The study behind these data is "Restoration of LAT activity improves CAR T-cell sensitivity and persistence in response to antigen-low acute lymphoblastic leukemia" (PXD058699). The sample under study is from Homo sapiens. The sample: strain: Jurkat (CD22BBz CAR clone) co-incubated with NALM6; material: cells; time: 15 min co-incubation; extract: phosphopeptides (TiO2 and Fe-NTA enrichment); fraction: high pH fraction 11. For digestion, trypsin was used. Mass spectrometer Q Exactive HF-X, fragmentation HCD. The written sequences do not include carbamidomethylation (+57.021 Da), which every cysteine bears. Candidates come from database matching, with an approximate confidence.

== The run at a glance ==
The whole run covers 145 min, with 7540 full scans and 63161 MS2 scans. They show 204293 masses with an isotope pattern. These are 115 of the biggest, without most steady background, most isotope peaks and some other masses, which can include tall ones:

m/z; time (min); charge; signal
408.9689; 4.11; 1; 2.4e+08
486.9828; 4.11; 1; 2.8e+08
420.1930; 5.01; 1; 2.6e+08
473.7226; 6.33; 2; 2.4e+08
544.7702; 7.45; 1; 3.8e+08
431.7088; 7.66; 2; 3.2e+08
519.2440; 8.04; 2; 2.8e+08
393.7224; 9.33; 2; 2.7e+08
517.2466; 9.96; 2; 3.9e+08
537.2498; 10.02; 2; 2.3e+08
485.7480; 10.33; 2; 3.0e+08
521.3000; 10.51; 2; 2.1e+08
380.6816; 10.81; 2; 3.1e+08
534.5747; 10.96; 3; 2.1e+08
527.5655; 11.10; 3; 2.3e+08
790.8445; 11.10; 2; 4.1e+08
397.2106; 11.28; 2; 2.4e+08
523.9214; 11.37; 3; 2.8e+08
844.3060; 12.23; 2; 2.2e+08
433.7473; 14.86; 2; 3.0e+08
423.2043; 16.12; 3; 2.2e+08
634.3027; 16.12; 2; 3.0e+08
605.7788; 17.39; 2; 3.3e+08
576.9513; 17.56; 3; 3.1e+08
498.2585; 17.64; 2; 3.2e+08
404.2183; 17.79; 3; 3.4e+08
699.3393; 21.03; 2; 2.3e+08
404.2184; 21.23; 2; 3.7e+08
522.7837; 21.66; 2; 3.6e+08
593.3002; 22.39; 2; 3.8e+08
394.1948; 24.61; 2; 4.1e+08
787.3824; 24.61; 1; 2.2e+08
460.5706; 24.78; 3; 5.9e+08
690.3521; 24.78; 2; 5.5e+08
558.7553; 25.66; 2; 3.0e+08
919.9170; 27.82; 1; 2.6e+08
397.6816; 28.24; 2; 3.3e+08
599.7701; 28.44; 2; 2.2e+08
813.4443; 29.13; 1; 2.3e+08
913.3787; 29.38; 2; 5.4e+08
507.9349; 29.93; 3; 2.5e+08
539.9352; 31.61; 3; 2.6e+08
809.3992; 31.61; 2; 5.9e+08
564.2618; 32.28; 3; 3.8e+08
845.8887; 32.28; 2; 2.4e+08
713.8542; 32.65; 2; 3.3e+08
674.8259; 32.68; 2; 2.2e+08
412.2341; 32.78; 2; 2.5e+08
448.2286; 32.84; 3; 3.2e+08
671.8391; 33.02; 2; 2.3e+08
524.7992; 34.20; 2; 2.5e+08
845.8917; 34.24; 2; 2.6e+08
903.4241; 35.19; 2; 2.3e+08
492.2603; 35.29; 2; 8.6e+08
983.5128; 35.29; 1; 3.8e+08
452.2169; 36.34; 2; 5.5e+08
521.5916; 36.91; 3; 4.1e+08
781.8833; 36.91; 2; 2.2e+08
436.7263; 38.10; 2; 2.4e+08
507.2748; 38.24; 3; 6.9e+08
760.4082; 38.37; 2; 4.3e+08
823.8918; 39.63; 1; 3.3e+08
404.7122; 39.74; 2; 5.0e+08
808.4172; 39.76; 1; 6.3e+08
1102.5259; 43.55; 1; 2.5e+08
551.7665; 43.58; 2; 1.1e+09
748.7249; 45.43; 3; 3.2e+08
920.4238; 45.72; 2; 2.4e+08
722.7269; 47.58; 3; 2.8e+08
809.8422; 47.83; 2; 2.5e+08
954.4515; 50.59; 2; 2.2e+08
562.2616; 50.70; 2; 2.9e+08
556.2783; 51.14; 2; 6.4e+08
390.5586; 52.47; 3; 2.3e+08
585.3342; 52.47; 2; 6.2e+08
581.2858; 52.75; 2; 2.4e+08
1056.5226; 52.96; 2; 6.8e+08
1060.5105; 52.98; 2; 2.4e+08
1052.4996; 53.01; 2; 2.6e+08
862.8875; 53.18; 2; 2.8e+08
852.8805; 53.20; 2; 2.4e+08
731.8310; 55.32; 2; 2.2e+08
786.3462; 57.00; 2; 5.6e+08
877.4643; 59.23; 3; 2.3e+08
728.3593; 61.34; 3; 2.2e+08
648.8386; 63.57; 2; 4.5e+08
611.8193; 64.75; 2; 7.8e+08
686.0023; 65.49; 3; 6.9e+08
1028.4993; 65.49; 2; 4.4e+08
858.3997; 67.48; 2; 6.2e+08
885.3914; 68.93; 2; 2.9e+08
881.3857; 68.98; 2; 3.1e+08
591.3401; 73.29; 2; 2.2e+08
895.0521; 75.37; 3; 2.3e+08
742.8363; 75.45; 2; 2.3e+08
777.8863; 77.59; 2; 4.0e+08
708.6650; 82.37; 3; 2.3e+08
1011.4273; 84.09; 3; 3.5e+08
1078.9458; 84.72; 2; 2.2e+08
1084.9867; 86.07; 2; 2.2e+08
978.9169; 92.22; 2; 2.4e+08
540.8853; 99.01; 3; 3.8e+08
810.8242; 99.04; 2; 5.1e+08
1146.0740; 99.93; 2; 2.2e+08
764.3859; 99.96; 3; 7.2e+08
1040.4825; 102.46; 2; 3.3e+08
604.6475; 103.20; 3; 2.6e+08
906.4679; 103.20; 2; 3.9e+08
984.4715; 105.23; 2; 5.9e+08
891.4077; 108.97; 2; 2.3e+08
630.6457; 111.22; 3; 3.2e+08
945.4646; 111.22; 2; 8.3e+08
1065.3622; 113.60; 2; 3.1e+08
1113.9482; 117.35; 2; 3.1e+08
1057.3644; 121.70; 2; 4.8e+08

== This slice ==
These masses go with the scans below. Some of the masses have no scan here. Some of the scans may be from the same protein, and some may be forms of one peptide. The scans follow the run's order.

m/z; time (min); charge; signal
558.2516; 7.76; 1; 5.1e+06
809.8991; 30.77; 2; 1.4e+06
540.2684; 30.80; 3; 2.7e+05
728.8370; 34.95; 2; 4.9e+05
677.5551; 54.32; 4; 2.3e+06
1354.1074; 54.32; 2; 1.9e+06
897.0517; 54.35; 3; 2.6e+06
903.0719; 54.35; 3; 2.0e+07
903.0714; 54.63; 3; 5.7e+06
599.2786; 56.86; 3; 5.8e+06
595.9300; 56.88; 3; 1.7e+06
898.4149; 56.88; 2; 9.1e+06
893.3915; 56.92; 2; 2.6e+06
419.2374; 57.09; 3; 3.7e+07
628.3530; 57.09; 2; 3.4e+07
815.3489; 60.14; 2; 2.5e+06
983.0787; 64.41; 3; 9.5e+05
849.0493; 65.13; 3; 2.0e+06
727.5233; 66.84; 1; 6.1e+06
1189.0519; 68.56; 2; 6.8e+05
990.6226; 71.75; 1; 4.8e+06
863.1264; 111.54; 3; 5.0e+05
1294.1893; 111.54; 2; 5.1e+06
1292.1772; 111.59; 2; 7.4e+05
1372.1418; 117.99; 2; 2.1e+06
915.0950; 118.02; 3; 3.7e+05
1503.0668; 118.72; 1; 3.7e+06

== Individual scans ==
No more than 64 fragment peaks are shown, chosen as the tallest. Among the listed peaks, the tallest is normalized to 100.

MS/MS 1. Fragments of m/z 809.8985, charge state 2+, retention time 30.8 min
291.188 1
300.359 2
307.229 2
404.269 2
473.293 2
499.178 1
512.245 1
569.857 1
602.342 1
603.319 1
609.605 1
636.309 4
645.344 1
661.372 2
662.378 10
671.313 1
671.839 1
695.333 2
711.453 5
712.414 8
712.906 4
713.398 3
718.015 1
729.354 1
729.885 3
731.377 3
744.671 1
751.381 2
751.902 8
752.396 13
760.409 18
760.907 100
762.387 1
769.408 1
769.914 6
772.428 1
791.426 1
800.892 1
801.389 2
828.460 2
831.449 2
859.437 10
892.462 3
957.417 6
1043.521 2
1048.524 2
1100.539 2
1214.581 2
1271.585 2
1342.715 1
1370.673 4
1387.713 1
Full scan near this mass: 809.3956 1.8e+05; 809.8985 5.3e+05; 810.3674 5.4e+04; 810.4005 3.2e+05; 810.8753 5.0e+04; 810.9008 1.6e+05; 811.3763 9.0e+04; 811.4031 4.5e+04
Candidate: R(+6)QLS(ph)EEQPSGNGVK(+4)
Est. probability: 99%
Annotated peaks: [(291.19, "b2"), (307.23, "y3"), (404.27, "b3"), (473.29, "b4-H3PO4"), (512.25, "int. PSGNGV"), (602.34, "b5-H3PO4"), (636.31, "b12-H3PO4++"), (662.38, "y7"), (731.38, "b6-H3PO4"), (760.91, "precursor-H3PO4++"), (772.43, "y8-H2O"), (800.89, "precursor-H2O++"), (801.39, "precursor-NH3++"), (859.44, "b7-H3PO4"), (957.42, "b7"), (1043.52, "b9-H3PO4"), (1048.52, "y10"), (1100.54, "b10-H3PO4"), (1214.58, "b11-H3PO4"), (1370.67, "b13-H3PO4")]

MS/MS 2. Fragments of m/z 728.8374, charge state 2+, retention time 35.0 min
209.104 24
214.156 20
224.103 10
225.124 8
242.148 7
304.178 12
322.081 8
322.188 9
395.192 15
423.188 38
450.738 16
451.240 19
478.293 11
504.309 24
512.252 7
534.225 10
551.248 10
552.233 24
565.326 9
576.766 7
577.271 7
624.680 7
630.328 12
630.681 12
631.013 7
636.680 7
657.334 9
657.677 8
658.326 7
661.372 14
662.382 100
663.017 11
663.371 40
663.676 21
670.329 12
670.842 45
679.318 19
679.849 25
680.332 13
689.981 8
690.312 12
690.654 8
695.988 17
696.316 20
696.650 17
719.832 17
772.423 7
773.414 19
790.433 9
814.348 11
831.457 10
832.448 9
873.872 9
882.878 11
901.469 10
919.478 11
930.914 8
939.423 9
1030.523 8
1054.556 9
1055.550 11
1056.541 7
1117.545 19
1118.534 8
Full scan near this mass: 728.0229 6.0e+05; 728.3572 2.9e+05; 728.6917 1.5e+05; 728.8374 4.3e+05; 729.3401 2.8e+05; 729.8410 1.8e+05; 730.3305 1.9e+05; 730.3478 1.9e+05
Candidate: QLS(ph)EEQPSGNGVK(+4)
Est. probability: 99%
Annotated peaks: [(214.16, "a2"), (225.12, "b2-NH3"), (242.15, "b2"), (451.24, "y9-H2O++"), (478.29, "y5"), (565.33, "y6"), (662.38, "y7"), (679.85, "precursor-H3PO4++"), (719.83, "precursor-H2O++"), (772.42, "y8-H2O"), (773.41, "y8-NH3"), (790.43, "y8"), (901.47, "y9-H2O"), (919.48, "y9"), (1030.52, "y10-H2O"), (1117.55, "y11-H3PO4")]

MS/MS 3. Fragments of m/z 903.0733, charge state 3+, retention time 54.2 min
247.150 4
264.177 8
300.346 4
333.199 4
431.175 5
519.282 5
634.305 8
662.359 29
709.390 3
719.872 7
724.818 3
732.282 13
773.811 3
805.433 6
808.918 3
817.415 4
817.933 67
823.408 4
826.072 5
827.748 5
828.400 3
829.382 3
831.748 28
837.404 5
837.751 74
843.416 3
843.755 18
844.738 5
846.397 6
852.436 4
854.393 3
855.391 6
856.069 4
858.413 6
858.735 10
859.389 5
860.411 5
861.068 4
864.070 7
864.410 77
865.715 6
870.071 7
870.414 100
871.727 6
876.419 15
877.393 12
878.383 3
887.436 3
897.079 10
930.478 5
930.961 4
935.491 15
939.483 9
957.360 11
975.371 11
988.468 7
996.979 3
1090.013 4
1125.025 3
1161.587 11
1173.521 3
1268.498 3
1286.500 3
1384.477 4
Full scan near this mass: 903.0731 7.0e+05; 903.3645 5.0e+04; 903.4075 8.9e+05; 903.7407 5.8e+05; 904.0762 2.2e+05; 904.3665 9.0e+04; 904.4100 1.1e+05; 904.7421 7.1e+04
Candidate: TR(+6)S(ph)WDSSS(ph)PVDR(+6)PEPEAASPTTR(+6)
Est. probability: 95%
Annotated peaks: [(247.15, "b2-NH3"), (264.18, "b2"), (333.20, "b3-H3PO4"), (431.18, "b3"), (519.28, "b4-H3PO4"), (634.31, "b5-H3PO4"), (662.36, "y12++"), (709.39, "y7"), (719.87, "y13++"), (724.82, "b12-H3PO4++"), (732.28, "b5"), (773.81, "b12++"), (817.93, "y15++"), (852.44, "y16-H3PO4++"), (870.41, "precursor-H3PO4+++"), (935.49, "y9"), (939.48, "y18-H3PO4++"), (975.37, "b8-H3PO4"), (988.47, "y18++"), (1161.59, "y11"), (1173.52, "y21-H3PO4++")]

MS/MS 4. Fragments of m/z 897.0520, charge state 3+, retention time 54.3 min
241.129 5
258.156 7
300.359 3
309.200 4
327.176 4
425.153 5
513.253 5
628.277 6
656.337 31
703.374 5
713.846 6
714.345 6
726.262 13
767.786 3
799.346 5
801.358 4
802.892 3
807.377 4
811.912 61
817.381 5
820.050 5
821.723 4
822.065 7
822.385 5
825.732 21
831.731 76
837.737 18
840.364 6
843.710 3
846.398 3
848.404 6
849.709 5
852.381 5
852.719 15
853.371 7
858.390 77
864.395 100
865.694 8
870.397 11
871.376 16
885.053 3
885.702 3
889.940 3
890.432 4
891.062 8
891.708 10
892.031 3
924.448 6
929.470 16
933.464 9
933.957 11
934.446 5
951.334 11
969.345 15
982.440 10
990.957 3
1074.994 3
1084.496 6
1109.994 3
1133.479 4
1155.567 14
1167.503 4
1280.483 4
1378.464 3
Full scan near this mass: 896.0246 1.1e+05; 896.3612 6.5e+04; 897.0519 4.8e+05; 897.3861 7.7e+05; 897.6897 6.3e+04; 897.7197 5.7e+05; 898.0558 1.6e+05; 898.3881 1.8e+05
Candidate: TRS(ph)WDSSS(ph)PVDRPEPEAASPTTR
Est. probability: 95%
Annotated peaks: [(241.13, "b2-NH3"), (258.16, "b2"), (327.18, "b3-H3PO4"), (425.15, "b3"), (513.25, "b4-H3PO4"), (628.28, "b5-H3PO4"), (656.34, "y12++"), (703.37, "y7"), (713.85, "y13++"), (714.35, "y13++ M+1"), (726.26, "b5"), (767.79, "b12++"), (811.91, "y15++"), (864.40, "precursor-H3PO4+++"), (889.94, "y17-H3PO4++"), (929.47, "y9"), (933.46, "y18-H3PO4++"), (969.35, "b8-H3PO4"), (982.44, "y18++"), (990.96, "y19-H3PO4++"), (1155.57, "y11"), (1167.50, "y21-H3PO4++"), (1280.48, "b11-H3PO4"), (1378.46, "b11")]

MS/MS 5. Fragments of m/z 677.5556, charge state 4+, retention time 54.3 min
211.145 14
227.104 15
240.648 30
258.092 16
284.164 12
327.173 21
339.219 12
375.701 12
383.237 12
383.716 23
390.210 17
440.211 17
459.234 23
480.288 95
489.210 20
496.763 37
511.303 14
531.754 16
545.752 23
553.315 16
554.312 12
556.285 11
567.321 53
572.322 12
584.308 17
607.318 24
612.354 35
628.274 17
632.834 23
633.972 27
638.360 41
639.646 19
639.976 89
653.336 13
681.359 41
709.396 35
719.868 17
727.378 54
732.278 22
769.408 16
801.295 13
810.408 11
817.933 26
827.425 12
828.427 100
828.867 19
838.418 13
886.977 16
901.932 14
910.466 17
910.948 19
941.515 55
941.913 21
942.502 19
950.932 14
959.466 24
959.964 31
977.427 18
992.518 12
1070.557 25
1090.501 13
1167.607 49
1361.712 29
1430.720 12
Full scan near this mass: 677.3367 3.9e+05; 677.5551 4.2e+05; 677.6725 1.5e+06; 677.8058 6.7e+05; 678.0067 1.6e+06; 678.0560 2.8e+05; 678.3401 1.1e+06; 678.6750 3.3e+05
Candidate: TR(+6)S(ph)WDSSS(ph)PVDR(+6)PEPEAASPTTR(+6)
Est. probability: 35%
Not ruled out: T(ph)R(+6)SWDSSS(ph)PVDR(+6)PEPEAASPTTR(+6) - 20%; TR(+6)S(ph)WDS(ph)SSPVDR(+6)PEPEAASPTTR(+6) - 10%; TR(+6)S(ph)WDSS(ph)SPVDR(+6)PEPEAASPTTR(+6) - 5%
Localization is not certain.
Annotated peaks (best match): [(240.65, "y4++"), (284.16, "y5++"), (383.24, "y3"), (480.29, "y4"), (567.32, "y5"), (638.36, "y6"), (709.40, "y7"), (719.87, "y13++"), (732.28, "b5"), (769.41, "y14++"), (817.93, "y15++")]

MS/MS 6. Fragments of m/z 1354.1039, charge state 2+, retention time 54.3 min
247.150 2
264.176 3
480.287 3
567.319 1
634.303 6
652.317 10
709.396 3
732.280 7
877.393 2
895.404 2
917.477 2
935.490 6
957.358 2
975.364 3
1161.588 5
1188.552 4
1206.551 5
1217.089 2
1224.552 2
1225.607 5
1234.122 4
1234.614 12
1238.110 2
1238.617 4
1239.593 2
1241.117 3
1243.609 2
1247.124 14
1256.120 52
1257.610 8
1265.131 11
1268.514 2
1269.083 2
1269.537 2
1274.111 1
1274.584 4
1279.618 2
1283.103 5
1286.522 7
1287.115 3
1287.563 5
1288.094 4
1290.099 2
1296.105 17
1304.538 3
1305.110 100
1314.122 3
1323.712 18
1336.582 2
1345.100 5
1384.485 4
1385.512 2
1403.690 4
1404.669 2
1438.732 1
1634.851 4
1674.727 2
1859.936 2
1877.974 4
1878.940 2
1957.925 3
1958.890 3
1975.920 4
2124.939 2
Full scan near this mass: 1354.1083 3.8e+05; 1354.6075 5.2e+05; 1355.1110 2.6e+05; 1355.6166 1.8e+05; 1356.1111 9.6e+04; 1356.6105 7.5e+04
The same neutral mass as scan 3, at another charge and at about the same time. Recurring here: scan 3's b2, b5, y7, y9 and y11.
Candidate: TR(+6)S(ph)WDSSS(ph)PVDR(+6)PEPEAASPTTR(+6)
Est. probability: 60%
Not ruled out: TR(+6)S(ph)WDS(ph)SSPVDR(+6)PEPEAASPTTR(+6) - 15%; TR(+6)S(ph)WDSS(ph)SPVDR(+6)PEPEAASPTTR(+6) - 10%
Localization is not certain.
Annotated peaks (best match): [(247.15, "b2-NH3"), (264.18, "b2"), (480.29, "y4"), (567.32, "y5"), (634.30, "b5-H3PO4"), (709.40, "y7"), (732.28, "b5"), (917.48, "y9-H2O"), (935.49, "y9"), (975.36, "b8-H3PO4"), (1161.59, "y11"), (1286.52, "b11-H3PO4"), (1305.11, "precursor-H3PO4++"), (1323.71, "y12"), (1345.10, "precursor-H2O++"), (1384.49, "b11"), (1438.73, "y13"), (1634.85, "y15"), (1674.73, "b14-H3PO4"), (1957.93, "y18-H2O"), (1958.89, "y18-NH3"), (1975.92, "y18")]

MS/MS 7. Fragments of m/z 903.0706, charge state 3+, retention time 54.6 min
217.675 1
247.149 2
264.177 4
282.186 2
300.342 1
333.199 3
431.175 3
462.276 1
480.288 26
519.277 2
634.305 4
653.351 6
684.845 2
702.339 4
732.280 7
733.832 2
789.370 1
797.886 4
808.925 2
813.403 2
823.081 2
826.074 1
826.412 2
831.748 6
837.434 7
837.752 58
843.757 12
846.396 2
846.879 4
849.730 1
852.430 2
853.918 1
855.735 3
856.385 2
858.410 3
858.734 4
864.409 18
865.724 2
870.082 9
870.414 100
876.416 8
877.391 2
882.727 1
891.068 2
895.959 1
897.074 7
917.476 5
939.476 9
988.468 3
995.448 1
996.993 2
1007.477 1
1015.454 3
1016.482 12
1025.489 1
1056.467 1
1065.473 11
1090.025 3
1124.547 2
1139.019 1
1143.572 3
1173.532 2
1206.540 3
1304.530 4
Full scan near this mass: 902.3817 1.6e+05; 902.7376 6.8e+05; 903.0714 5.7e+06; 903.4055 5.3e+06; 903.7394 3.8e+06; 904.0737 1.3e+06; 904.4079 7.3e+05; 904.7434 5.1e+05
The same precursor as scan 3 and at about the same time. A modification may sit on another residue here, which would move the fragments between the two sites. The peaks in common include scan 3's b2, b3, b5 and y18++.
Candidate: TR(+6)S(ph)WDSSSPVDR(+6)PEPEAAS(ph)PTTR(+6)
Est. probability: 98%
Annotated peaks: [(247.15, "b2-NH3"), (264.18, "b2"), (282.19, "y2"), (333.20, "b3-H3PO4"), (431.18, "b3"), (462.28, "y4-H2O"), (480.29, "y4"), (519.28, "b4-H3PO4"), (634.31, "b5-H3PO4"), (653.35, "y12-H3PO4++"), (684.85, "b12-H3PO4++"), (702.34, "y12++"), (732.28, "b5"), (733.83, "b12++"), (789.37, "y7"), (797.89, "b14-H3PO4++"), (808.93, "y15-H3PO4++"), (846.40, "b15-H3PO4++"), (846.88, "b14++"), (852.43, "y16-H3PO4++"), (870.41, "precursor-H3PO4+++"), (895.96, "y17-H3PO4++"), (897.07, "precursor-H2O+++"), (917.48, "y9-H3PO4"), (939.48, "y18-H3PO4++"), (988.47, "y18++"), (995.45, "b17++"), (996.99, "y19-H3PO4++"), (1015.45, "y9"), (1065.47, "b19-H3PO4++"), (1090.03, "y20-H3PO4++"), (1139.02, "y20++"), (1143.57, "y11-H3PO4"), (1173.53, "y21-H3PO4++"), (1206.54, "b11-H3PO4"), (1304.53, "b11")]

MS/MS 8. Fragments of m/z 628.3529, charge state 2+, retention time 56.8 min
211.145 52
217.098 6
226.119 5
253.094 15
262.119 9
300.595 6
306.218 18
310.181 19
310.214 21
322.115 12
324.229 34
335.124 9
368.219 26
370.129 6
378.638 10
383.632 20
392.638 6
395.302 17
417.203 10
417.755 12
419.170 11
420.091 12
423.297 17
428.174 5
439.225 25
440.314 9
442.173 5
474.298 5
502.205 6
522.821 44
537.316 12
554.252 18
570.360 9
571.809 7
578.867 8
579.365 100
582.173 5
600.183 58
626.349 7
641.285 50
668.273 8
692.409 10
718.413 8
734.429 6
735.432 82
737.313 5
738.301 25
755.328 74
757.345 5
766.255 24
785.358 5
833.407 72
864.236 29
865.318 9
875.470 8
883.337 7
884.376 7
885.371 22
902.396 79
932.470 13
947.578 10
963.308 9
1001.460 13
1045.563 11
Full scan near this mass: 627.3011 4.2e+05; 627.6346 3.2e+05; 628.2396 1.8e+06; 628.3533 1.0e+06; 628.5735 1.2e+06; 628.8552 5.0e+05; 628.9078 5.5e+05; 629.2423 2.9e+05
Candidate: LPLVPES(ph)PR(+6)R(+6)
Est. probability: 99%
Annotated peaks: [(211.15, "b2"), (306.22, "b3-H2O"), (310.21, "int. PLV"), (324.23, "b3"), (368.22, "y6-H3PO4++"), (395.30, "a4"), (417.20, "y6++"), (417.76, "y7-H3PO4++"), (423.30, "b4"), (440.31, "y3"), (474.30, "y8-H3PO4++"), (522.82, "y9-H3PO4++"), (571.81, "y9++"), (579.37, "precursor-H3PO4++"), (718.41, "b7-H3PO4"), (735.43, "y6-H3PO4"), (833.41, "y6"), (932.47, "y7"), (947.58, "y8-H3PO4"), (1045.56, "y8")]

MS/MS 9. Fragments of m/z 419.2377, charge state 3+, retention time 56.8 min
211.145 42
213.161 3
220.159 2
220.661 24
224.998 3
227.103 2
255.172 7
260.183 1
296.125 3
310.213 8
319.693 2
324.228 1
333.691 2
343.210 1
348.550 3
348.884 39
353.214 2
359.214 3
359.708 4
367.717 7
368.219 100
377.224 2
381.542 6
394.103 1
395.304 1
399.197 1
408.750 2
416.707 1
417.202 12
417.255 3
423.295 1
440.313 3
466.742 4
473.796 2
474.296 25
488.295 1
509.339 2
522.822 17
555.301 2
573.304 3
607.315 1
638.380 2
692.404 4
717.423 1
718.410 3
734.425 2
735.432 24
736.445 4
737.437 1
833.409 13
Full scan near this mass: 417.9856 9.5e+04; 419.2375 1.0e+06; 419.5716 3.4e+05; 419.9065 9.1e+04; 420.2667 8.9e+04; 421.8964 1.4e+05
Same neutral mass as scan 8, in a different charge state and at about the same time. The peaks in common include that scan's b2, b3, b4, y3 and y6.
Candidate: LPLVPES(ph)PR(+6)R(+6)
Est. probability: 99%
Annotated peaks: [(211.15, "b2"), (213.16, "int. LV"), (220.66, "y3++"), (227.10, "int. PE"), (255.17, "y4-H3PO4++"), (260.18, "int. PR(+6)"), (310.21, "int. PLV"), (319.69, "y5-H3PO4++"), (324.23, "b3"), (368.22, "y6-H3PO4++"), (381.54, "y9+++"), (394.10, "int. PES(ph)"), (395.30, "a4"), (423.30, "b4"), (440.31, "y3"), (466.74, "y7++"), (474.30, "y8-H3PO4++"), (509.34, "y4-H3PO4"), (522.82, "y9-H3PO4++"), (607.32, "y4"), (638.38, "y5-H3PO4"), (718.41, "b7-H3PO4"), (735.43, "y6-H3PO4"), (833.41, "y6")]

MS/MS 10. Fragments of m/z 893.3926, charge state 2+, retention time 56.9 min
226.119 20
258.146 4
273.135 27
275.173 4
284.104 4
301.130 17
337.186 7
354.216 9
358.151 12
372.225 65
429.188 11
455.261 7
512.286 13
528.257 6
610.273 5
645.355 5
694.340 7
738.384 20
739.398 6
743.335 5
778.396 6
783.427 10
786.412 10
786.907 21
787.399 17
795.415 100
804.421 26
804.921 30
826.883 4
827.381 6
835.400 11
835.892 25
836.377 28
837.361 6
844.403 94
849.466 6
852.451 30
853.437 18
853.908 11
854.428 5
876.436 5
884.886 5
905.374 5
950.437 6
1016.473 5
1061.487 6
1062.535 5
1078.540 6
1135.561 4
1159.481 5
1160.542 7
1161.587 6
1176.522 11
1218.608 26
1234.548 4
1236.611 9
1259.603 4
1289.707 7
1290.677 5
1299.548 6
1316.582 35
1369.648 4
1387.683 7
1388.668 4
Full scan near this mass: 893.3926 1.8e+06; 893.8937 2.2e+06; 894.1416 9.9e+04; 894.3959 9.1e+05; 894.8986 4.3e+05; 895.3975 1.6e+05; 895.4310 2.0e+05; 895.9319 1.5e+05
Candidate: NWGAVVRS(ph)PEGT(ph)PQK
Est. probability: 99%
Annotated peaks: [(226.12, "int. PQ"), (258.15, "y2-NH3"), (273.14, "a2"), (275.17, "y2"), (284.10, "b2-NH3"), (301.13, "b2"), (354.22, "y3-H2O"), (358.15, "b3"), (372.23, "y3"), (429.19, "b4"), (455.26, "y4-H3PO4"), (512.29, "y5-H3PO4"), (528.26, "b5"), (694.34, "y13-H3PO4++"), (738.38, "y7-H3PO4"), (743.34, "y13++"), (783.43, "b7"), (836.38, "y14++"), (844.40, "precursor-H3PO4++"), (852.45, "b8-H3PO4"), (884.89, "precursor-NH3++"), (905.37, "y8-H3PO4"), (950.44, "b8"), (1061.49, "y9-H3PO4"), (1078.54, "b10-H3PO4"), (1135.56, "b11-H3PO4"), (1159.48, "b10-NH3"), (1160.54, "y10-H3PO4"), (1176.52, "b10"), (1259.60, "y11-H3PO4"), (1316.58, "b12-H3PO4"), (1387.68, "y13-H3PO4")]

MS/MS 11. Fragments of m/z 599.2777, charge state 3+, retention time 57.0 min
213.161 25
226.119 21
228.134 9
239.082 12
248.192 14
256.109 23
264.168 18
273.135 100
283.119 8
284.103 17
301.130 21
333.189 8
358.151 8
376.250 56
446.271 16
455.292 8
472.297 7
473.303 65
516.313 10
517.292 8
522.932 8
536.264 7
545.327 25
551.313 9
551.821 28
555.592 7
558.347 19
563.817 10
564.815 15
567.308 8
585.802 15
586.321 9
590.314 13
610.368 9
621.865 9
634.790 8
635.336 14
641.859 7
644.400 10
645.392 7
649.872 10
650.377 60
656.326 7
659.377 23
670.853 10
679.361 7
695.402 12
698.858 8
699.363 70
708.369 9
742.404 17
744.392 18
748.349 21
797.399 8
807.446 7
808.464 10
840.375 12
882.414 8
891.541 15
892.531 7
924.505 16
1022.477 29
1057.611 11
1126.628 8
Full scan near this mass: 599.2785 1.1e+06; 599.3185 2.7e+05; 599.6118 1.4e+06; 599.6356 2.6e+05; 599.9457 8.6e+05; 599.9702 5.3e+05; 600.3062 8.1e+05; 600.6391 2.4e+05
Relative to scan 10, this peptide measures about 10.04 Da heavier. The peaks in common include that scan's b2 and b3. Moved by the same mass, divided by the ion's charge: scan 10's y13++ to 748.35.
Candidate: NWGAVVR(+6)S(ph)PEGT(ph)PQK(+4)
Est. probability: 99%
Annotated peaks: [(228.13, "int. GAV"), (273.14, "a2"), (283.12, "b2-H2O"), (284.10, "b2-NH3"), (301.13, "b2"), (358.15, "b3"), (376.25, "y3"), (516.31, "y5-H3PO4"), (536.26, "y9-H3PO4++"), (585.80, "y10-H3PO4++"), (634.79, "y10++"), (635.34, "y11-H3PO4++"), (670.85, "y12-H3PO4++"), (699.36, "y13-H3PO4++"), (742.40, "y7-H3PO4"), (748.35, "y13++"), (840.38, "y7")]

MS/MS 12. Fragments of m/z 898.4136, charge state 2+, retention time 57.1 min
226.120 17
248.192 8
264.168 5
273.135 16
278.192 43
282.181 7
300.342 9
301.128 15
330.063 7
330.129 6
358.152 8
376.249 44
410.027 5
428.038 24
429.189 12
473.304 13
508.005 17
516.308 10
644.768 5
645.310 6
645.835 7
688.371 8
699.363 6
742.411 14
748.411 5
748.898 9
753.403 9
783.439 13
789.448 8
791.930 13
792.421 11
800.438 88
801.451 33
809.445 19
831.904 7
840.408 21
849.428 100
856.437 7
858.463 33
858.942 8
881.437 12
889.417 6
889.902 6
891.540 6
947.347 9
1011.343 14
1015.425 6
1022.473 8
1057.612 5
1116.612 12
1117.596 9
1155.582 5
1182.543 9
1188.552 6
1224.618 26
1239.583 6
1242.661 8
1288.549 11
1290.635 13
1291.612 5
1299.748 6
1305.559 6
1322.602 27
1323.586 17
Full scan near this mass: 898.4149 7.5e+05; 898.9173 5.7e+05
Same neutral mass as scan 11, in a different charge state and at about the same time. Shared peaks include scan 11's b2, b3 and y3.
Candidate: NWGAVVR(+6)S(ph)PEGT(ph)PQK(+4)
Est. probability: 99%
Annotated peaks: [(273.14, "a2"), (301.13, "b2"), (358.15, "b3"), (376.25, "y3"), (429.19, "b4"), (516.31, "y5-H3PO4"), (699.36, "y13-H3PO4++"), (742.41, "y7-H3PO4"), (789.45, "b7"), (849.43, "precursor-H3PO4++"), (858.46, "b8-H3PO4"), (889.42, "precursor-H2O++"), (889.90, "precursor-NH3++"), (1182.54, "b10"), (1322.60, "b12-H3PO4")]

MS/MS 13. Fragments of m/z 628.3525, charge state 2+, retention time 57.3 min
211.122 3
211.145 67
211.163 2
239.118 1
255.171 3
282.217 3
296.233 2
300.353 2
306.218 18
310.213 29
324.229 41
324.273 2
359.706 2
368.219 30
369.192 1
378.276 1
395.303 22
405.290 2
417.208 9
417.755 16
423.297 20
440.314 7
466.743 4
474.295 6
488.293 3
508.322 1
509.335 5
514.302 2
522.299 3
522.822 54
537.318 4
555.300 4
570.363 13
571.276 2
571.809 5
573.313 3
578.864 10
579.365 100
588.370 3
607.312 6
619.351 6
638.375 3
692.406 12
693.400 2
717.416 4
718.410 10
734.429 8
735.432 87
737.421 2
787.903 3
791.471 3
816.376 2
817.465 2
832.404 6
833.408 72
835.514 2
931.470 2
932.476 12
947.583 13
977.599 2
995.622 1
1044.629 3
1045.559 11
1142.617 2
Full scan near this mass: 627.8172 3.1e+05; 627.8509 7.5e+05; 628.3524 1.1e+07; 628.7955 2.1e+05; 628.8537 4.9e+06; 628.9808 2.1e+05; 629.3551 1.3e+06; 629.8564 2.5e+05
The same precursor as scan 8 and at about the same time. The peaks in common include scan 8's b3, b4, y3, y6, y6++, y7, y8 and y9++.
Candidate: LPLVPES(ph)PR(+6)R(+6)
Est. probability: 99%
Annotated peaks: [(211.15, "b2"), (296.23, "a3"), (306.22, "b3-H2O"), (310.21, "int. PLV"), (324.23, "b3"), (368.22, "y6-H3PO4++"), (395.30, "a4"), (405.29, "b4-H2O"), (417.21, "y6++"), (417.76, "y7-H3PO4++"), (423.30, "b4"), (440.31, "y3"), (466.74, "y7++"), (474.30, "y8-H3PO4++"), (509.34, "y4-H3PO4"), (522.82, "y9-H3PO4++"), (571.81, "y9++"), (579.37, "precursor-H3PO4++"), (607.31, "y4"), (619.35, "precursor-H2O++"), (638.38, "y5-H3PO4"), (718.41, "b7-H3PO4"), (735.43, "y6-H3PO4"), (833.41, "y6"), (932.48, "y7"), (947.58, "y8-H3PO4"), (1044.63, "y9-H3PO4"), (1045.56, "y8"), (1142.62, "y9")]

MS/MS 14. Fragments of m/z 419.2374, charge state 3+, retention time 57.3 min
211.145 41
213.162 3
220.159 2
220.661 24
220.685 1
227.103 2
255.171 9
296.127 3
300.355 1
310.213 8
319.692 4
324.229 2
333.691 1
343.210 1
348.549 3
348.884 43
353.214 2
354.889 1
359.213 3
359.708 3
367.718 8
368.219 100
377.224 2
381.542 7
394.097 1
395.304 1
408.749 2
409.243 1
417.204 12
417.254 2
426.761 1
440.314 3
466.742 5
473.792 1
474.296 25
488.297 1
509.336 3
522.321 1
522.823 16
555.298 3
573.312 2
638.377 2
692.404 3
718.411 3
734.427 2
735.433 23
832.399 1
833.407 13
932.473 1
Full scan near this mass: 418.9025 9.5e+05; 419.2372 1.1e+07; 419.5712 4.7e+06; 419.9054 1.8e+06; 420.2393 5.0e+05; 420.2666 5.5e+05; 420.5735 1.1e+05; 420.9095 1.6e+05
Same neutral mass as scan 13, at another charge and at about the same time. The peaks in common include that scan's b2, b3, y3, y6, y6++, y7 and y7++.
Candidate: LPLVPES(ph)PR(+6)R(+6)
Est. probability: 99%
Annotated peaks: [(211.15, "b2"), (213.16, "int. LV"), (220.66, "y3++"), (227.10, "int. PE"), (255.17, "y4-H3PO4++"), (310.21, "int. PLV"), (319.69, "y5-H3PO4++"), (324.23, "b3"), (368.22, "y6-H3PO4++"), (381.54, "y9+++"), (417.20, "y6++"), (440.31, "y3"), (466.74, "y7++"), (474.30, "y8-H3PO4++"), (509.34, "y4-H3PO4"), (522.82, "y9-H3PO4++"), (638.38, "y5-H3PO4"), (718.41, "b7-H3PO4"), (735.43, "y6-H3PO4"), (833.41, "y6"), (932.47, "y7")]

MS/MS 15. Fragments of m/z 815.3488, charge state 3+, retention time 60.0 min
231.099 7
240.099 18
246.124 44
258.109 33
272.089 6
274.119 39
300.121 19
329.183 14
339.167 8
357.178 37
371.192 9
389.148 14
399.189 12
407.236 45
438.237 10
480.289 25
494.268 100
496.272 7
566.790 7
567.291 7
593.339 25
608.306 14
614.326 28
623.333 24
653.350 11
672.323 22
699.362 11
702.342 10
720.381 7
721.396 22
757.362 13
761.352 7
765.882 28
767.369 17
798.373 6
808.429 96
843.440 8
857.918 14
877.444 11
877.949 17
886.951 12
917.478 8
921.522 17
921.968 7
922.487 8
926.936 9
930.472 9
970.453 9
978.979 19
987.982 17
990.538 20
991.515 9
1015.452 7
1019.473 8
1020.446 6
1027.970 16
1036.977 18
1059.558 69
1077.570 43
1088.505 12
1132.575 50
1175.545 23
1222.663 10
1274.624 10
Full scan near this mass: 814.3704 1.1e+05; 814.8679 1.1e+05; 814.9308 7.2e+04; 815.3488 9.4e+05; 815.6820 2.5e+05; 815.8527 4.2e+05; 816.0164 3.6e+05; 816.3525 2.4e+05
Relative to scan 7, this peptide measures about 263.17 Da lighter. Recurring here: that scan's y4, y9 and y12++.
Candidate: SWDSSS(ph)PVDR(+6)PEPEAAS(ph)PTTR(+6)
Est. probability: 55%
Not ruled out: SWDS(ph)SSPVDR(+6)PEPEAAS(ph)PTTR(+6) - 15%; SWDSS(ph)SPVDR(+6)PEPEAAS(ph)PTTR(+6) - 10%
Localization is not certain.
Annotated peaks (best match): [(246.12, "a2"), (274.12, "b2"), (389.15, "b3"), (480.29, "y4"), (653.35, "y12-H3PO4++"), (702.34, "y12++"), (857.92, "y15++"), (917.48, "y9-H3PO4"), (1015.45, "y9"), (1036.98, "y19-H3PO4++")]

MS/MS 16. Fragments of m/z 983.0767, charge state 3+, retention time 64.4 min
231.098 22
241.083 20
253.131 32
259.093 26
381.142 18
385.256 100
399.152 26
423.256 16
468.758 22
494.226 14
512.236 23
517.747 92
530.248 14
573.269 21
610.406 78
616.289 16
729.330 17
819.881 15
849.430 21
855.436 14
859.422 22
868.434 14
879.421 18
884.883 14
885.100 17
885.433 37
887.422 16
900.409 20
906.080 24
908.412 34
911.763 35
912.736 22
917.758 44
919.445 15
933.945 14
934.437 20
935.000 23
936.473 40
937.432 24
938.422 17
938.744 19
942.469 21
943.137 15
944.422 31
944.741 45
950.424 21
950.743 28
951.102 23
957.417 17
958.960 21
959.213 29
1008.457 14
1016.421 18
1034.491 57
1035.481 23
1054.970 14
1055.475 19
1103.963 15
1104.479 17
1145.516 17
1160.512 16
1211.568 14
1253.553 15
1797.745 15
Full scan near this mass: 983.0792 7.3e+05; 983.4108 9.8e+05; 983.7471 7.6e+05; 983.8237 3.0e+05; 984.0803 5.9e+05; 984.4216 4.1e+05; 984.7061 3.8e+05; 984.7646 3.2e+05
Candidate: EEASLLSHS(ph)PGTSNQS(ph)QPCS(ph)PKPIR
Est. probability: 50%
Not ruled out: EEASLLS(ph)HSPGTSNQS(ph)QPCS(ph)PKPIR - 25%
Localization is not certain.
Annotated peaks (best match): [(231.10, "a2"), (241.08, "b2-H2O"), (259.09, "b2"), (385.26, "y3"), (399.15, "b4-H2O"), (468.76, "y8-H3PO4++"), (512.24, "b5-H2O"), (517.75, "y8++"), (530.25, "b5"), (573.27, "y9-NH3++"), (610.41, "y5"), (616.29, "y10-H3PO4++"), (908.41, "y16-H3PO4++"), (937.43, "y7"), (950.42, "precursor-H3PO4+++"), (957.42, "y16++"), (1016.42, "b9-H2O"), (1034.49, "y8"), (1103.96, "y19-H3PO4++"), (1145.52, "y9-NH3"), (1160.51, "y20-H3PO4++")]

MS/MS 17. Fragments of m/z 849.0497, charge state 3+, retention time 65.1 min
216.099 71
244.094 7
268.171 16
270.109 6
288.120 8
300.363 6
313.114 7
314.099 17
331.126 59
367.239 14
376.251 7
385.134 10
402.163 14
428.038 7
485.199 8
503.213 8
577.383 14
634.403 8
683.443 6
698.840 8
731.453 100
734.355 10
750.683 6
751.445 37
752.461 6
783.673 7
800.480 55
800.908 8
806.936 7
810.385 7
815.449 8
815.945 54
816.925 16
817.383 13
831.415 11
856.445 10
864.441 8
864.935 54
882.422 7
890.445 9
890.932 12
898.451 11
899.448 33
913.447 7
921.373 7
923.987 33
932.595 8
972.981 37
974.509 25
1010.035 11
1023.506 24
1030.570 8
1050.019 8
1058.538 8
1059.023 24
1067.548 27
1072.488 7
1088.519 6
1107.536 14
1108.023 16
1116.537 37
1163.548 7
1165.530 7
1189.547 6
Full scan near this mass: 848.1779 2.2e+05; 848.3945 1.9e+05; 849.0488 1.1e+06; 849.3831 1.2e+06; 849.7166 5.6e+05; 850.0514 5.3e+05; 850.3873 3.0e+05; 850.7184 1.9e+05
Candidate: SQDATFS(ph)PGSEQAEK(+4)S(ph)PGPIVSR(+6)
Est. probability: 99%
Annotated peaks: [(216.10, "b2"), (244.09, "int. QD"), (268.17, "y2"), (270.11, "int. DAT-H2O"), (288.12, "int. DAT"), (313.11, "b3-H2O"), (314.10, "b3-NH3"), (331.13, "b3"), (367.24, "y3"), (385.13, "b4-NH3"), (402.16, "b4"), (485.20, "b5-H2O"), (503.21, "b5"), (577.38, "y5"), (634.40, "y6"), (731.45, "y7"), (800.48, "y8-H3PO4"), (815.95, "y16-H3PO4++"), (864.94, "y16++"), (898.45, "y8"), (899.45, "y17-H3PO4++"), (932.60, "y9-H3PO4"), (972.98, "y18-H3PO4++"), (1023.51, "y19-H3PO4++"), (1030.57, "y9"), (1059.02, "y20-H3PO4++"), (1072.49, "y19++"), (1108.02, "y20++"), (1116.54, "y21-H3PO4++"), (1165.53, "y21++")]

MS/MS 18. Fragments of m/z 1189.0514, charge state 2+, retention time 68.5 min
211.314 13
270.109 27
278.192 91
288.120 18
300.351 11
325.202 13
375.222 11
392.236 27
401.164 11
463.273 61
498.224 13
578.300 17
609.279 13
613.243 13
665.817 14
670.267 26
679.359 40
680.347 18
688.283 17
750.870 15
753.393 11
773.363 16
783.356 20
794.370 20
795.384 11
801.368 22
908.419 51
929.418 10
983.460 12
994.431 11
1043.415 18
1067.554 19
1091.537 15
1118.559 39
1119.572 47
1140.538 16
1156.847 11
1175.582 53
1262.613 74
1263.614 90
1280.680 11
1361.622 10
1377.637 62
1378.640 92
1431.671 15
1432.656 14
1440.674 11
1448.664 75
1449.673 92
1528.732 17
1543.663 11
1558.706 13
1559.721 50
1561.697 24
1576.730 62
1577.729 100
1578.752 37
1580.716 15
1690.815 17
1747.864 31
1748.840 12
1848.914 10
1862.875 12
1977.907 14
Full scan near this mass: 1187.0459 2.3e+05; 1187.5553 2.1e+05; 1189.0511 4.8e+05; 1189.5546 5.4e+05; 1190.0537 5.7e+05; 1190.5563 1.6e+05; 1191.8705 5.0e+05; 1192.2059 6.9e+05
Candidate: GTELDDGIQADSGPINDTDANPR(+6)
Est. probability: 99%
Annotated peaks: [(270.11, "b3-H2O"), (278.19, "y2"), (288.12, "b3"), (392.24, "y3"), (463.27, "y4"), (498.22, "b5-H2O"), (578.30, "y5"), (613.24, "b6-H2O"), (670.27, "b7-H2O"), (679.36, "y6"), (688.28, "b7"), (783.36, "b8-H2O"), (794.37, "y7"), (801.37, "b8"), (908.42, "y8"), (929.42, "b9"), (1118.56, "y10"), (1119.57, "y10 M+1"), (1175.58, "y11"), (1262.61, "y12"), (1263.61, "y12 M+1"), (1377.64, "y13"), (1378.64, "y13 M+1"), (1431.67, "y14-NH3"), (1448.66, "y14"), (1449.67, "y14 M+1"), (1558.71, "y15-H2O"), (1559.72, "y15-NH3"), (1576.73, "y15"), (1577.73, "y15 M+1")]

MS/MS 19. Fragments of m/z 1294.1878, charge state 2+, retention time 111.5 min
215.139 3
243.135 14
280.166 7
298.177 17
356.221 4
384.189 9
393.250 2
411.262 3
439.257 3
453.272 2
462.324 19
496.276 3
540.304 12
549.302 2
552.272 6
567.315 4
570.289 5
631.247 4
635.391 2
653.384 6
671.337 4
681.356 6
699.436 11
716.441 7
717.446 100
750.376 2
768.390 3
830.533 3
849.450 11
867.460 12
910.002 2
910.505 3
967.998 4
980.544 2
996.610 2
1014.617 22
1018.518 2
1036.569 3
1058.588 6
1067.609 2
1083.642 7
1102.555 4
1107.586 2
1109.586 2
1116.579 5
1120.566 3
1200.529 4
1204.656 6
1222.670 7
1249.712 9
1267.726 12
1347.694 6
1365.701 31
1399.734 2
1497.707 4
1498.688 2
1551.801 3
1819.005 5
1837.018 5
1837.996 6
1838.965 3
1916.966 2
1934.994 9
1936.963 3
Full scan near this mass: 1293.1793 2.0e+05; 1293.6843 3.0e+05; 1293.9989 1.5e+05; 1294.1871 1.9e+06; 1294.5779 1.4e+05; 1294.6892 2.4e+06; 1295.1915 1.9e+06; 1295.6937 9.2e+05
Candidate: IEIPVTPTGQSVPSS(ph)PSIPGTPTLK(+4)
Est. probability: 95%
Annotated peaks: [(215.14, "a2"), (243.14, "b2"), (280.17, "int. PVT-H2O"), (298.18, "int. PVT"), (356.22, "b3"), (384.19, "int. PTGQ"), (411.26, "int. IPVT"), (439.26, "int. EIPV"), (453.27, "b4"), (462.32, "y4"), (496.28, "int. PVTPT"), (567.32, "int. PGTPTL"), (570.29, "int. PTGQSV"), (653.38, "b6"), (699.44, "y7-H2O"), (717.45, "y7"), (830.53, "y8"), (968.00, "y19++"), (996.61, "y10-H2O"), (1014.62, "y10"), (1018.52, "y20++"), (1036.57, "b10"), (1083.64, "y11-H3PO4"), (1116.58, "y22++"), (1204.66, "b12-H2O"), (1222.67, "b12"), (1267.73, "y13-H3PO4"), (1347.69, "y13-H2O"), (1365.70, "y13"), (1551.80, "y15"), (1837.02, "y19-H3PO4"), (1916.97, "y19-H2O"), (1934.99, "y19")]

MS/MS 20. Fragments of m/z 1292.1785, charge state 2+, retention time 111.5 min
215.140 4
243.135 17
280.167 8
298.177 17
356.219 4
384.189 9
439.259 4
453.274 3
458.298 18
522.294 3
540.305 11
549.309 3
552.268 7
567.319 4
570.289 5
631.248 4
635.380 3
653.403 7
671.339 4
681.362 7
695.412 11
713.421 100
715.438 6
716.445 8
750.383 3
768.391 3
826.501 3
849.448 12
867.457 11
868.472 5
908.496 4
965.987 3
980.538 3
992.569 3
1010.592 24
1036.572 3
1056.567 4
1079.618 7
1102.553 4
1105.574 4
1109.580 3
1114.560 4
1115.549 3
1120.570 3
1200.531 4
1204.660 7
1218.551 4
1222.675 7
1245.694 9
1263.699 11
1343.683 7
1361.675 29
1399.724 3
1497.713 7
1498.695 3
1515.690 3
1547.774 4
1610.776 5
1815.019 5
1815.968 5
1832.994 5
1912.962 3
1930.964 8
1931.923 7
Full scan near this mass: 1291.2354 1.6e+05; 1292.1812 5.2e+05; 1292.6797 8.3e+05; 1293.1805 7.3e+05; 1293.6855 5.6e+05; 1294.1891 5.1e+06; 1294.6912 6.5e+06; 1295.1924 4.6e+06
Relative to scan 19, this peptide measures about 4.02 Da lighter. Shared peaks include scan 19's b2, b3, b4, b10 and b12. Shifted by that mass: that scan's y4 to 458.30, y7 to 713.42, y8 to 826.50, y10 to 1010.59, y13 to 1361.68.
Candidate: IEIPVTPTGQSVPSS(ph)PSIPGTPTLK
Est. probability: 95%
Annotated peaks: [(215.14, "a2"), (243.14, "b2"), (280.17, "int. PVT-H2O"), (298.18, "int. PVT"), (356.22, "b3"), (384.19, "int. PTGQ"), (439.26, "int. EIPV"), (453.27, "b4"), (458.30, "y4"), (567.32, "int. PGTPTL"), (570.29, "int. PTGQSV"), (635.38, "b6-H2O"), (695.41, "y7-H2O"), (713.42, "y7"), (826.50, "y8"), (868.47, "y18-H3PO4++"), (965.99, "y19++"), (992.57, "y10-H2O"), (1010.59, "y10"), (1036.57, "b10"), (1079.62, "y11-H3PO4"), (1114.56, "y22++"), (1204.66, "b12-H2O"), (1222.68, "b12"), (1263.70, "y13-H3PO4"), (1343.68, "y13-H2O"), (1361.68, "y13"), (1547.77, "y15"), (1832.99, "y19-H3PO4"), (1912.96, "y19-H2O"), (1930.96, "y19")]

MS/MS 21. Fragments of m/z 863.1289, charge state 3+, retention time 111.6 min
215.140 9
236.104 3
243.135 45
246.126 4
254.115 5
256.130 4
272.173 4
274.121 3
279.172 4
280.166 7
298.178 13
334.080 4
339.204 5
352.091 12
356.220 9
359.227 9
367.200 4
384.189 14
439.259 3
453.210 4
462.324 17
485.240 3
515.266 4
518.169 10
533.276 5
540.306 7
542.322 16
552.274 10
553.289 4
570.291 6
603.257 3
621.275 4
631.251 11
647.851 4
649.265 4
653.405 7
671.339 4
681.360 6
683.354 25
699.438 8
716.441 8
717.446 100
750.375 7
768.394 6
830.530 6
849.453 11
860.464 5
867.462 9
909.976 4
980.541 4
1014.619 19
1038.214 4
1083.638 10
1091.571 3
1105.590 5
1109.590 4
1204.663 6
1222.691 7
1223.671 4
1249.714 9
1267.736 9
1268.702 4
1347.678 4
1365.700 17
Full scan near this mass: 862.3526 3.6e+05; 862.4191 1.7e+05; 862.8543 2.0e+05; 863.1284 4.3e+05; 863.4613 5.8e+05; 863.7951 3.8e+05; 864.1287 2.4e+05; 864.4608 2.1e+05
Same neutral mass as scan 19, at another charge and at about the same time. Recurring here: scan 19's b2, b3, y4, y7, y8, y10 and y13.
Candidate: IEIPVTPTGQSVPSS(ph)PSIPGTPTLK(+4)
Est. probability: 90%
Annotated peaks: [(215.14, "a2"), (243.14, "b2"), (256.13, "int. PTG"), (280.17, "int. PVT-H2O"), (298.18, "int. PVT"), (334.08, "int. PSS(ph)-H2O"), (352.09, "int. PSS(ph)"), (356.22, "b3"), (359.23, "y7++"), (384.19, "int. PTGQ"), (439.26, "int. EIPV"), (462.32, "y4"), (542.32, "y11-H3PO4++"), (570.29, "int. PTGQSV"), (649.27, "int. PSS(ph)PSI"), (683.35, "y13++"), (699.44, "y7-H2O"), (717.45, "y7"), (830.53, "y8"), (1014.62, "y10"), (1083.64, "y11-H3PO4"), (1105.59, "b11-H2O"), (1204.66, "b12-H2O"), (1347.68, "y13-H2O"), (1365.70, "y13")]

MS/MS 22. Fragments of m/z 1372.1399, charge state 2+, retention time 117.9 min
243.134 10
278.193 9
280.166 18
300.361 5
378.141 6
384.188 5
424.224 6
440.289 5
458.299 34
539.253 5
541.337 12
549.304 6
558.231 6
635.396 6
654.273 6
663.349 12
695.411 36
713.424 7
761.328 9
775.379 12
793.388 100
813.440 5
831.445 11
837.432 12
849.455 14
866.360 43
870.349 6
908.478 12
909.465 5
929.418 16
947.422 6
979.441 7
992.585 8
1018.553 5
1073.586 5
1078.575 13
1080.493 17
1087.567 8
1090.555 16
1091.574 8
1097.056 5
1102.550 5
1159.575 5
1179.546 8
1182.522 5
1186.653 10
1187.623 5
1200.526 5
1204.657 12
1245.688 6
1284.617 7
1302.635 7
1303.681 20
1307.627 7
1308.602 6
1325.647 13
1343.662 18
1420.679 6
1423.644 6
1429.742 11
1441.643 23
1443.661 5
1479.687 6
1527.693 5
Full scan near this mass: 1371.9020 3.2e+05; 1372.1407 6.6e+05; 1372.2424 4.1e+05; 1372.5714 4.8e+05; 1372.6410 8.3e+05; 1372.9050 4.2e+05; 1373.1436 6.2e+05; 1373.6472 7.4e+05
Candidate: IEIPVT(ph)PTGQSVPSS(ph)PSIPGT(ph)PTLK
Est. probability: 50%
Not ruled out: IEIPVTPTGQS(ph)VPSS(ph)PSIPGT(ph)PTLK - 20%; IEIPVTPT(ph)GQSVPSS(ph)PSIPGT(ph)PTLK - 15%
Localization is not certain.
Annotated peaks (best match): [(243.13, "b2"), (378.14, "int. PVT(ph)"), (384.19, "int. PTGQ"), (440.29, "y4-H2O"), (458.30, "y4"), (541.34, "y5-H3PO4"), (695.41, "y7-H3PO4"), (775.38, "y7-H2O"), (793.39, "y7"), (992.59, "y10-H3PO4"), (1018.55, "b10-H3PO4"), (1090.56, "y10"), (1159.58, "y11-H3PO4"), (1204.66, "b12-H3PO4"), (1284.62, "b12-H2O"), (1302.64, "b12"), (1343.66, "y13-H3PO4"), (1441.64, "y13")]

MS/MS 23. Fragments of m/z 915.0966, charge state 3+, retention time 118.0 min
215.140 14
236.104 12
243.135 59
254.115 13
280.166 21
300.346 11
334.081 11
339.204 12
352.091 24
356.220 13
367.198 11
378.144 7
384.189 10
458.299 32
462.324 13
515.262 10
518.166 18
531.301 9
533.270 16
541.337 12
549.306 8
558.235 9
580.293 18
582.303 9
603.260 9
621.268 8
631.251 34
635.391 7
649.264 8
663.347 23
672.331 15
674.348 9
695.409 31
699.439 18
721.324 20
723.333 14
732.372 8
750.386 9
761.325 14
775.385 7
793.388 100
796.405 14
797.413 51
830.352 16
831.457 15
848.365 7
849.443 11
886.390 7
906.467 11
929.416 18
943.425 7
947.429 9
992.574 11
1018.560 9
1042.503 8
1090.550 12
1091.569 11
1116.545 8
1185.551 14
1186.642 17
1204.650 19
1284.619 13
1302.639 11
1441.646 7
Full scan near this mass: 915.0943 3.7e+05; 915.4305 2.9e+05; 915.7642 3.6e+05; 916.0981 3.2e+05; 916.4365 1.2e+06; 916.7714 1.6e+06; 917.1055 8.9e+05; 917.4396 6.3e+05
Relative to scan 20, this peptide measures about 159.93 Da heavier. Recurring here: scan 20's b2, b3 and y4.
Candidate: IEIPVT(ph)PTGQSVPSS(ph)PSIPGT(ph)PTLK
Est. probability: 70%
Not ruled out: IEIPVTPT(ph)GQSVPSS(ph)PSIPGT(ph)PTLK - 10%
Localization is not certain.
Annotated peaks (best match): [(215.14, "a2"), (243.14, "b2"), (334.08, "int. PSS(ph)-H2O"), (352.09, "int. PSS(ph)"), (356.22, "b3"), (378.14, "int. PVT(ph)"), (384.19, "int. PTGQ"), (458.30, "y4"), (541.34, "y5-H3PO4"), (580.29, "y11-H3PO4++"), (649.26, "int. PSS(ph)PSI"), (672.33, "y13-H3PO4++"), (695.41, "y7-H3PO4"), (721.32, "y13++"), (775.39, "y7-H2O"), (793.39, "y7"), (906.47, "y8"), (992.57, "y10-H3PO4"), (1018.56, "b10-H3PO4"), (1090.55, "y10"), (1116.55, "b10"), (1185.55, "b11-H2O"), (1204.65, "b12-H3PO4"), (1284.62, "b12-H2O"), (1302.64, "b12"), (1441.65, "y13")]

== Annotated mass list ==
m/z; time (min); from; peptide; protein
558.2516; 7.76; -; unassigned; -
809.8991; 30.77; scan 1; R(+6)QLS(ph)EEQPSGNGVK(+4); PCIF1
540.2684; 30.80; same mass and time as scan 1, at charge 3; R(+6)QLS(ph)EEQPSGNGVK(+4); PCIF1
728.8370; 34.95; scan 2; QLS(ph)EEQPSGNGVK(+4); PCIF1
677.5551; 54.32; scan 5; TR(+6)S(ph)WDSSS(ph)PVDR(+6)PEPEAASPTTR(+6) (only a guess); ZC3HC1, if the peptide is right
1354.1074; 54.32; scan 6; TR(+6)S(ph)WDSSS(ph)PVDR(+6)PEPEAASPTTR(+6) (site uncertain); ZC3HC1
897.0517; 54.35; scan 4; TRS(ph)WDSSS(ph)PVDRPEPEAASPTTR; ZC3HC1
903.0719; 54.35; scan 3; TR(+6)S(ph)WDSSS(ph)PVDR(+6)PEPEAASPTTR(+6); ZC3HC1
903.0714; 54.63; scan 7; TR(+6)S(ph)WDSSSPVDR(+6)PEPEAAS(ph)PTTR(+6); ZC3HC1
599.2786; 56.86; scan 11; NWGAVVR(+6)S(ph)PEGT(ph)PQK(+4); ZC3HC1
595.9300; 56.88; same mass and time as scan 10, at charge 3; NWGAVVRS(ph)PEGT(ph)PQK; ZC3HC1
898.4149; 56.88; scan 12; NWGAVVR(+6)S(ph)PEGT(ph)PQK(+4); ZC3HC1
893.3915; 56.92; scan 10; NWGAVVRS(ph)PEGT(ph)PQK; ZC3HC1
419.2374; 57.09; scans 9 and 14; LPLVPES(ph)PR(+6)R(+6); ZC3HC1
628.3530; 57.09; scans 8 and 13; LPLVPES(ph)PR(+6)R(+6); ZC3HC1
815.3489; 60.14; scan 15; SWDSSS(ph)PVDR(+6)PEPEAAS(ph)PTTR(+6) (uncertain); ZC3HC1, if the peptide is right
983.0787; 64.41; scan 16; EEASLLSHS(ph)PGTSNQS(ph)QPCS(ph)PKPIR (only a guess); PCIF1, if the peptide is right
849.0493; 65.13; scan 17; SQDATFS(ph)PGSEQAEK(+4)S(ph)PGPIVSR(+6); ZC3HC1
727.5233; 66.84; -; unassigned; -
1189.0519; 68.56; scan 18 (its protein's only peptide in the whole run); GTELDDGIQADSGPINDTDANPR(+6); CASP7 (rests on one peptide)
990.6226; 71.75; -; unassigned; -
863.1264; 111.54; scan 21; IEIPVTPTGQSVPSS(ph)PSIPGTPTLK(+4); PCIF1
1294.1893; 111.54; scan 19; IEIPVTPTGQSVPSS(ph)PSIPGTPTLK(+4); PCIF1
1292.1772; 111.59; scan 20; IEIPVTPTGQSVPSS(ph)PSIPGTPTLK; PCIF1
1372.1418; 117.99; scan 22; IEIPVT(ph)PTGQSVPSS(ph)PSIPGT(ph)PTLK (site uncertain); PCIF1
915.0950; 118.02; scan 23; IEIPVT(ph)PTGQSVPSS(ph)PSIPGT(ph)PTLK (site uncertain); PCIF1
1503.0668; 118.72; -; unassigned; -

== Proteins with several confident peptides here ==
- Scans 1, 2, 19, 20, 21, 22 and 23: 3 peptides of mRNA (2'-O-methyladenosine-N(6)-)-methyltransferase (PCIF1, Q9H4Z3). These scans cover residues 113-126 and 130-154 of its 704 residues. Scan 16 may belong here too.
- Scans 3, 4, 6, 7, 8, 9, 10, 11, 12, 13, 14 and 17: 4 peptides of Zinc finger C3HC-type protein 1 (ZC3HC1, Q86WB0). These scans cover residues 17-31, 315-324 and 329-374 of its 502 residues. Scans 5 and 15 may belong here too.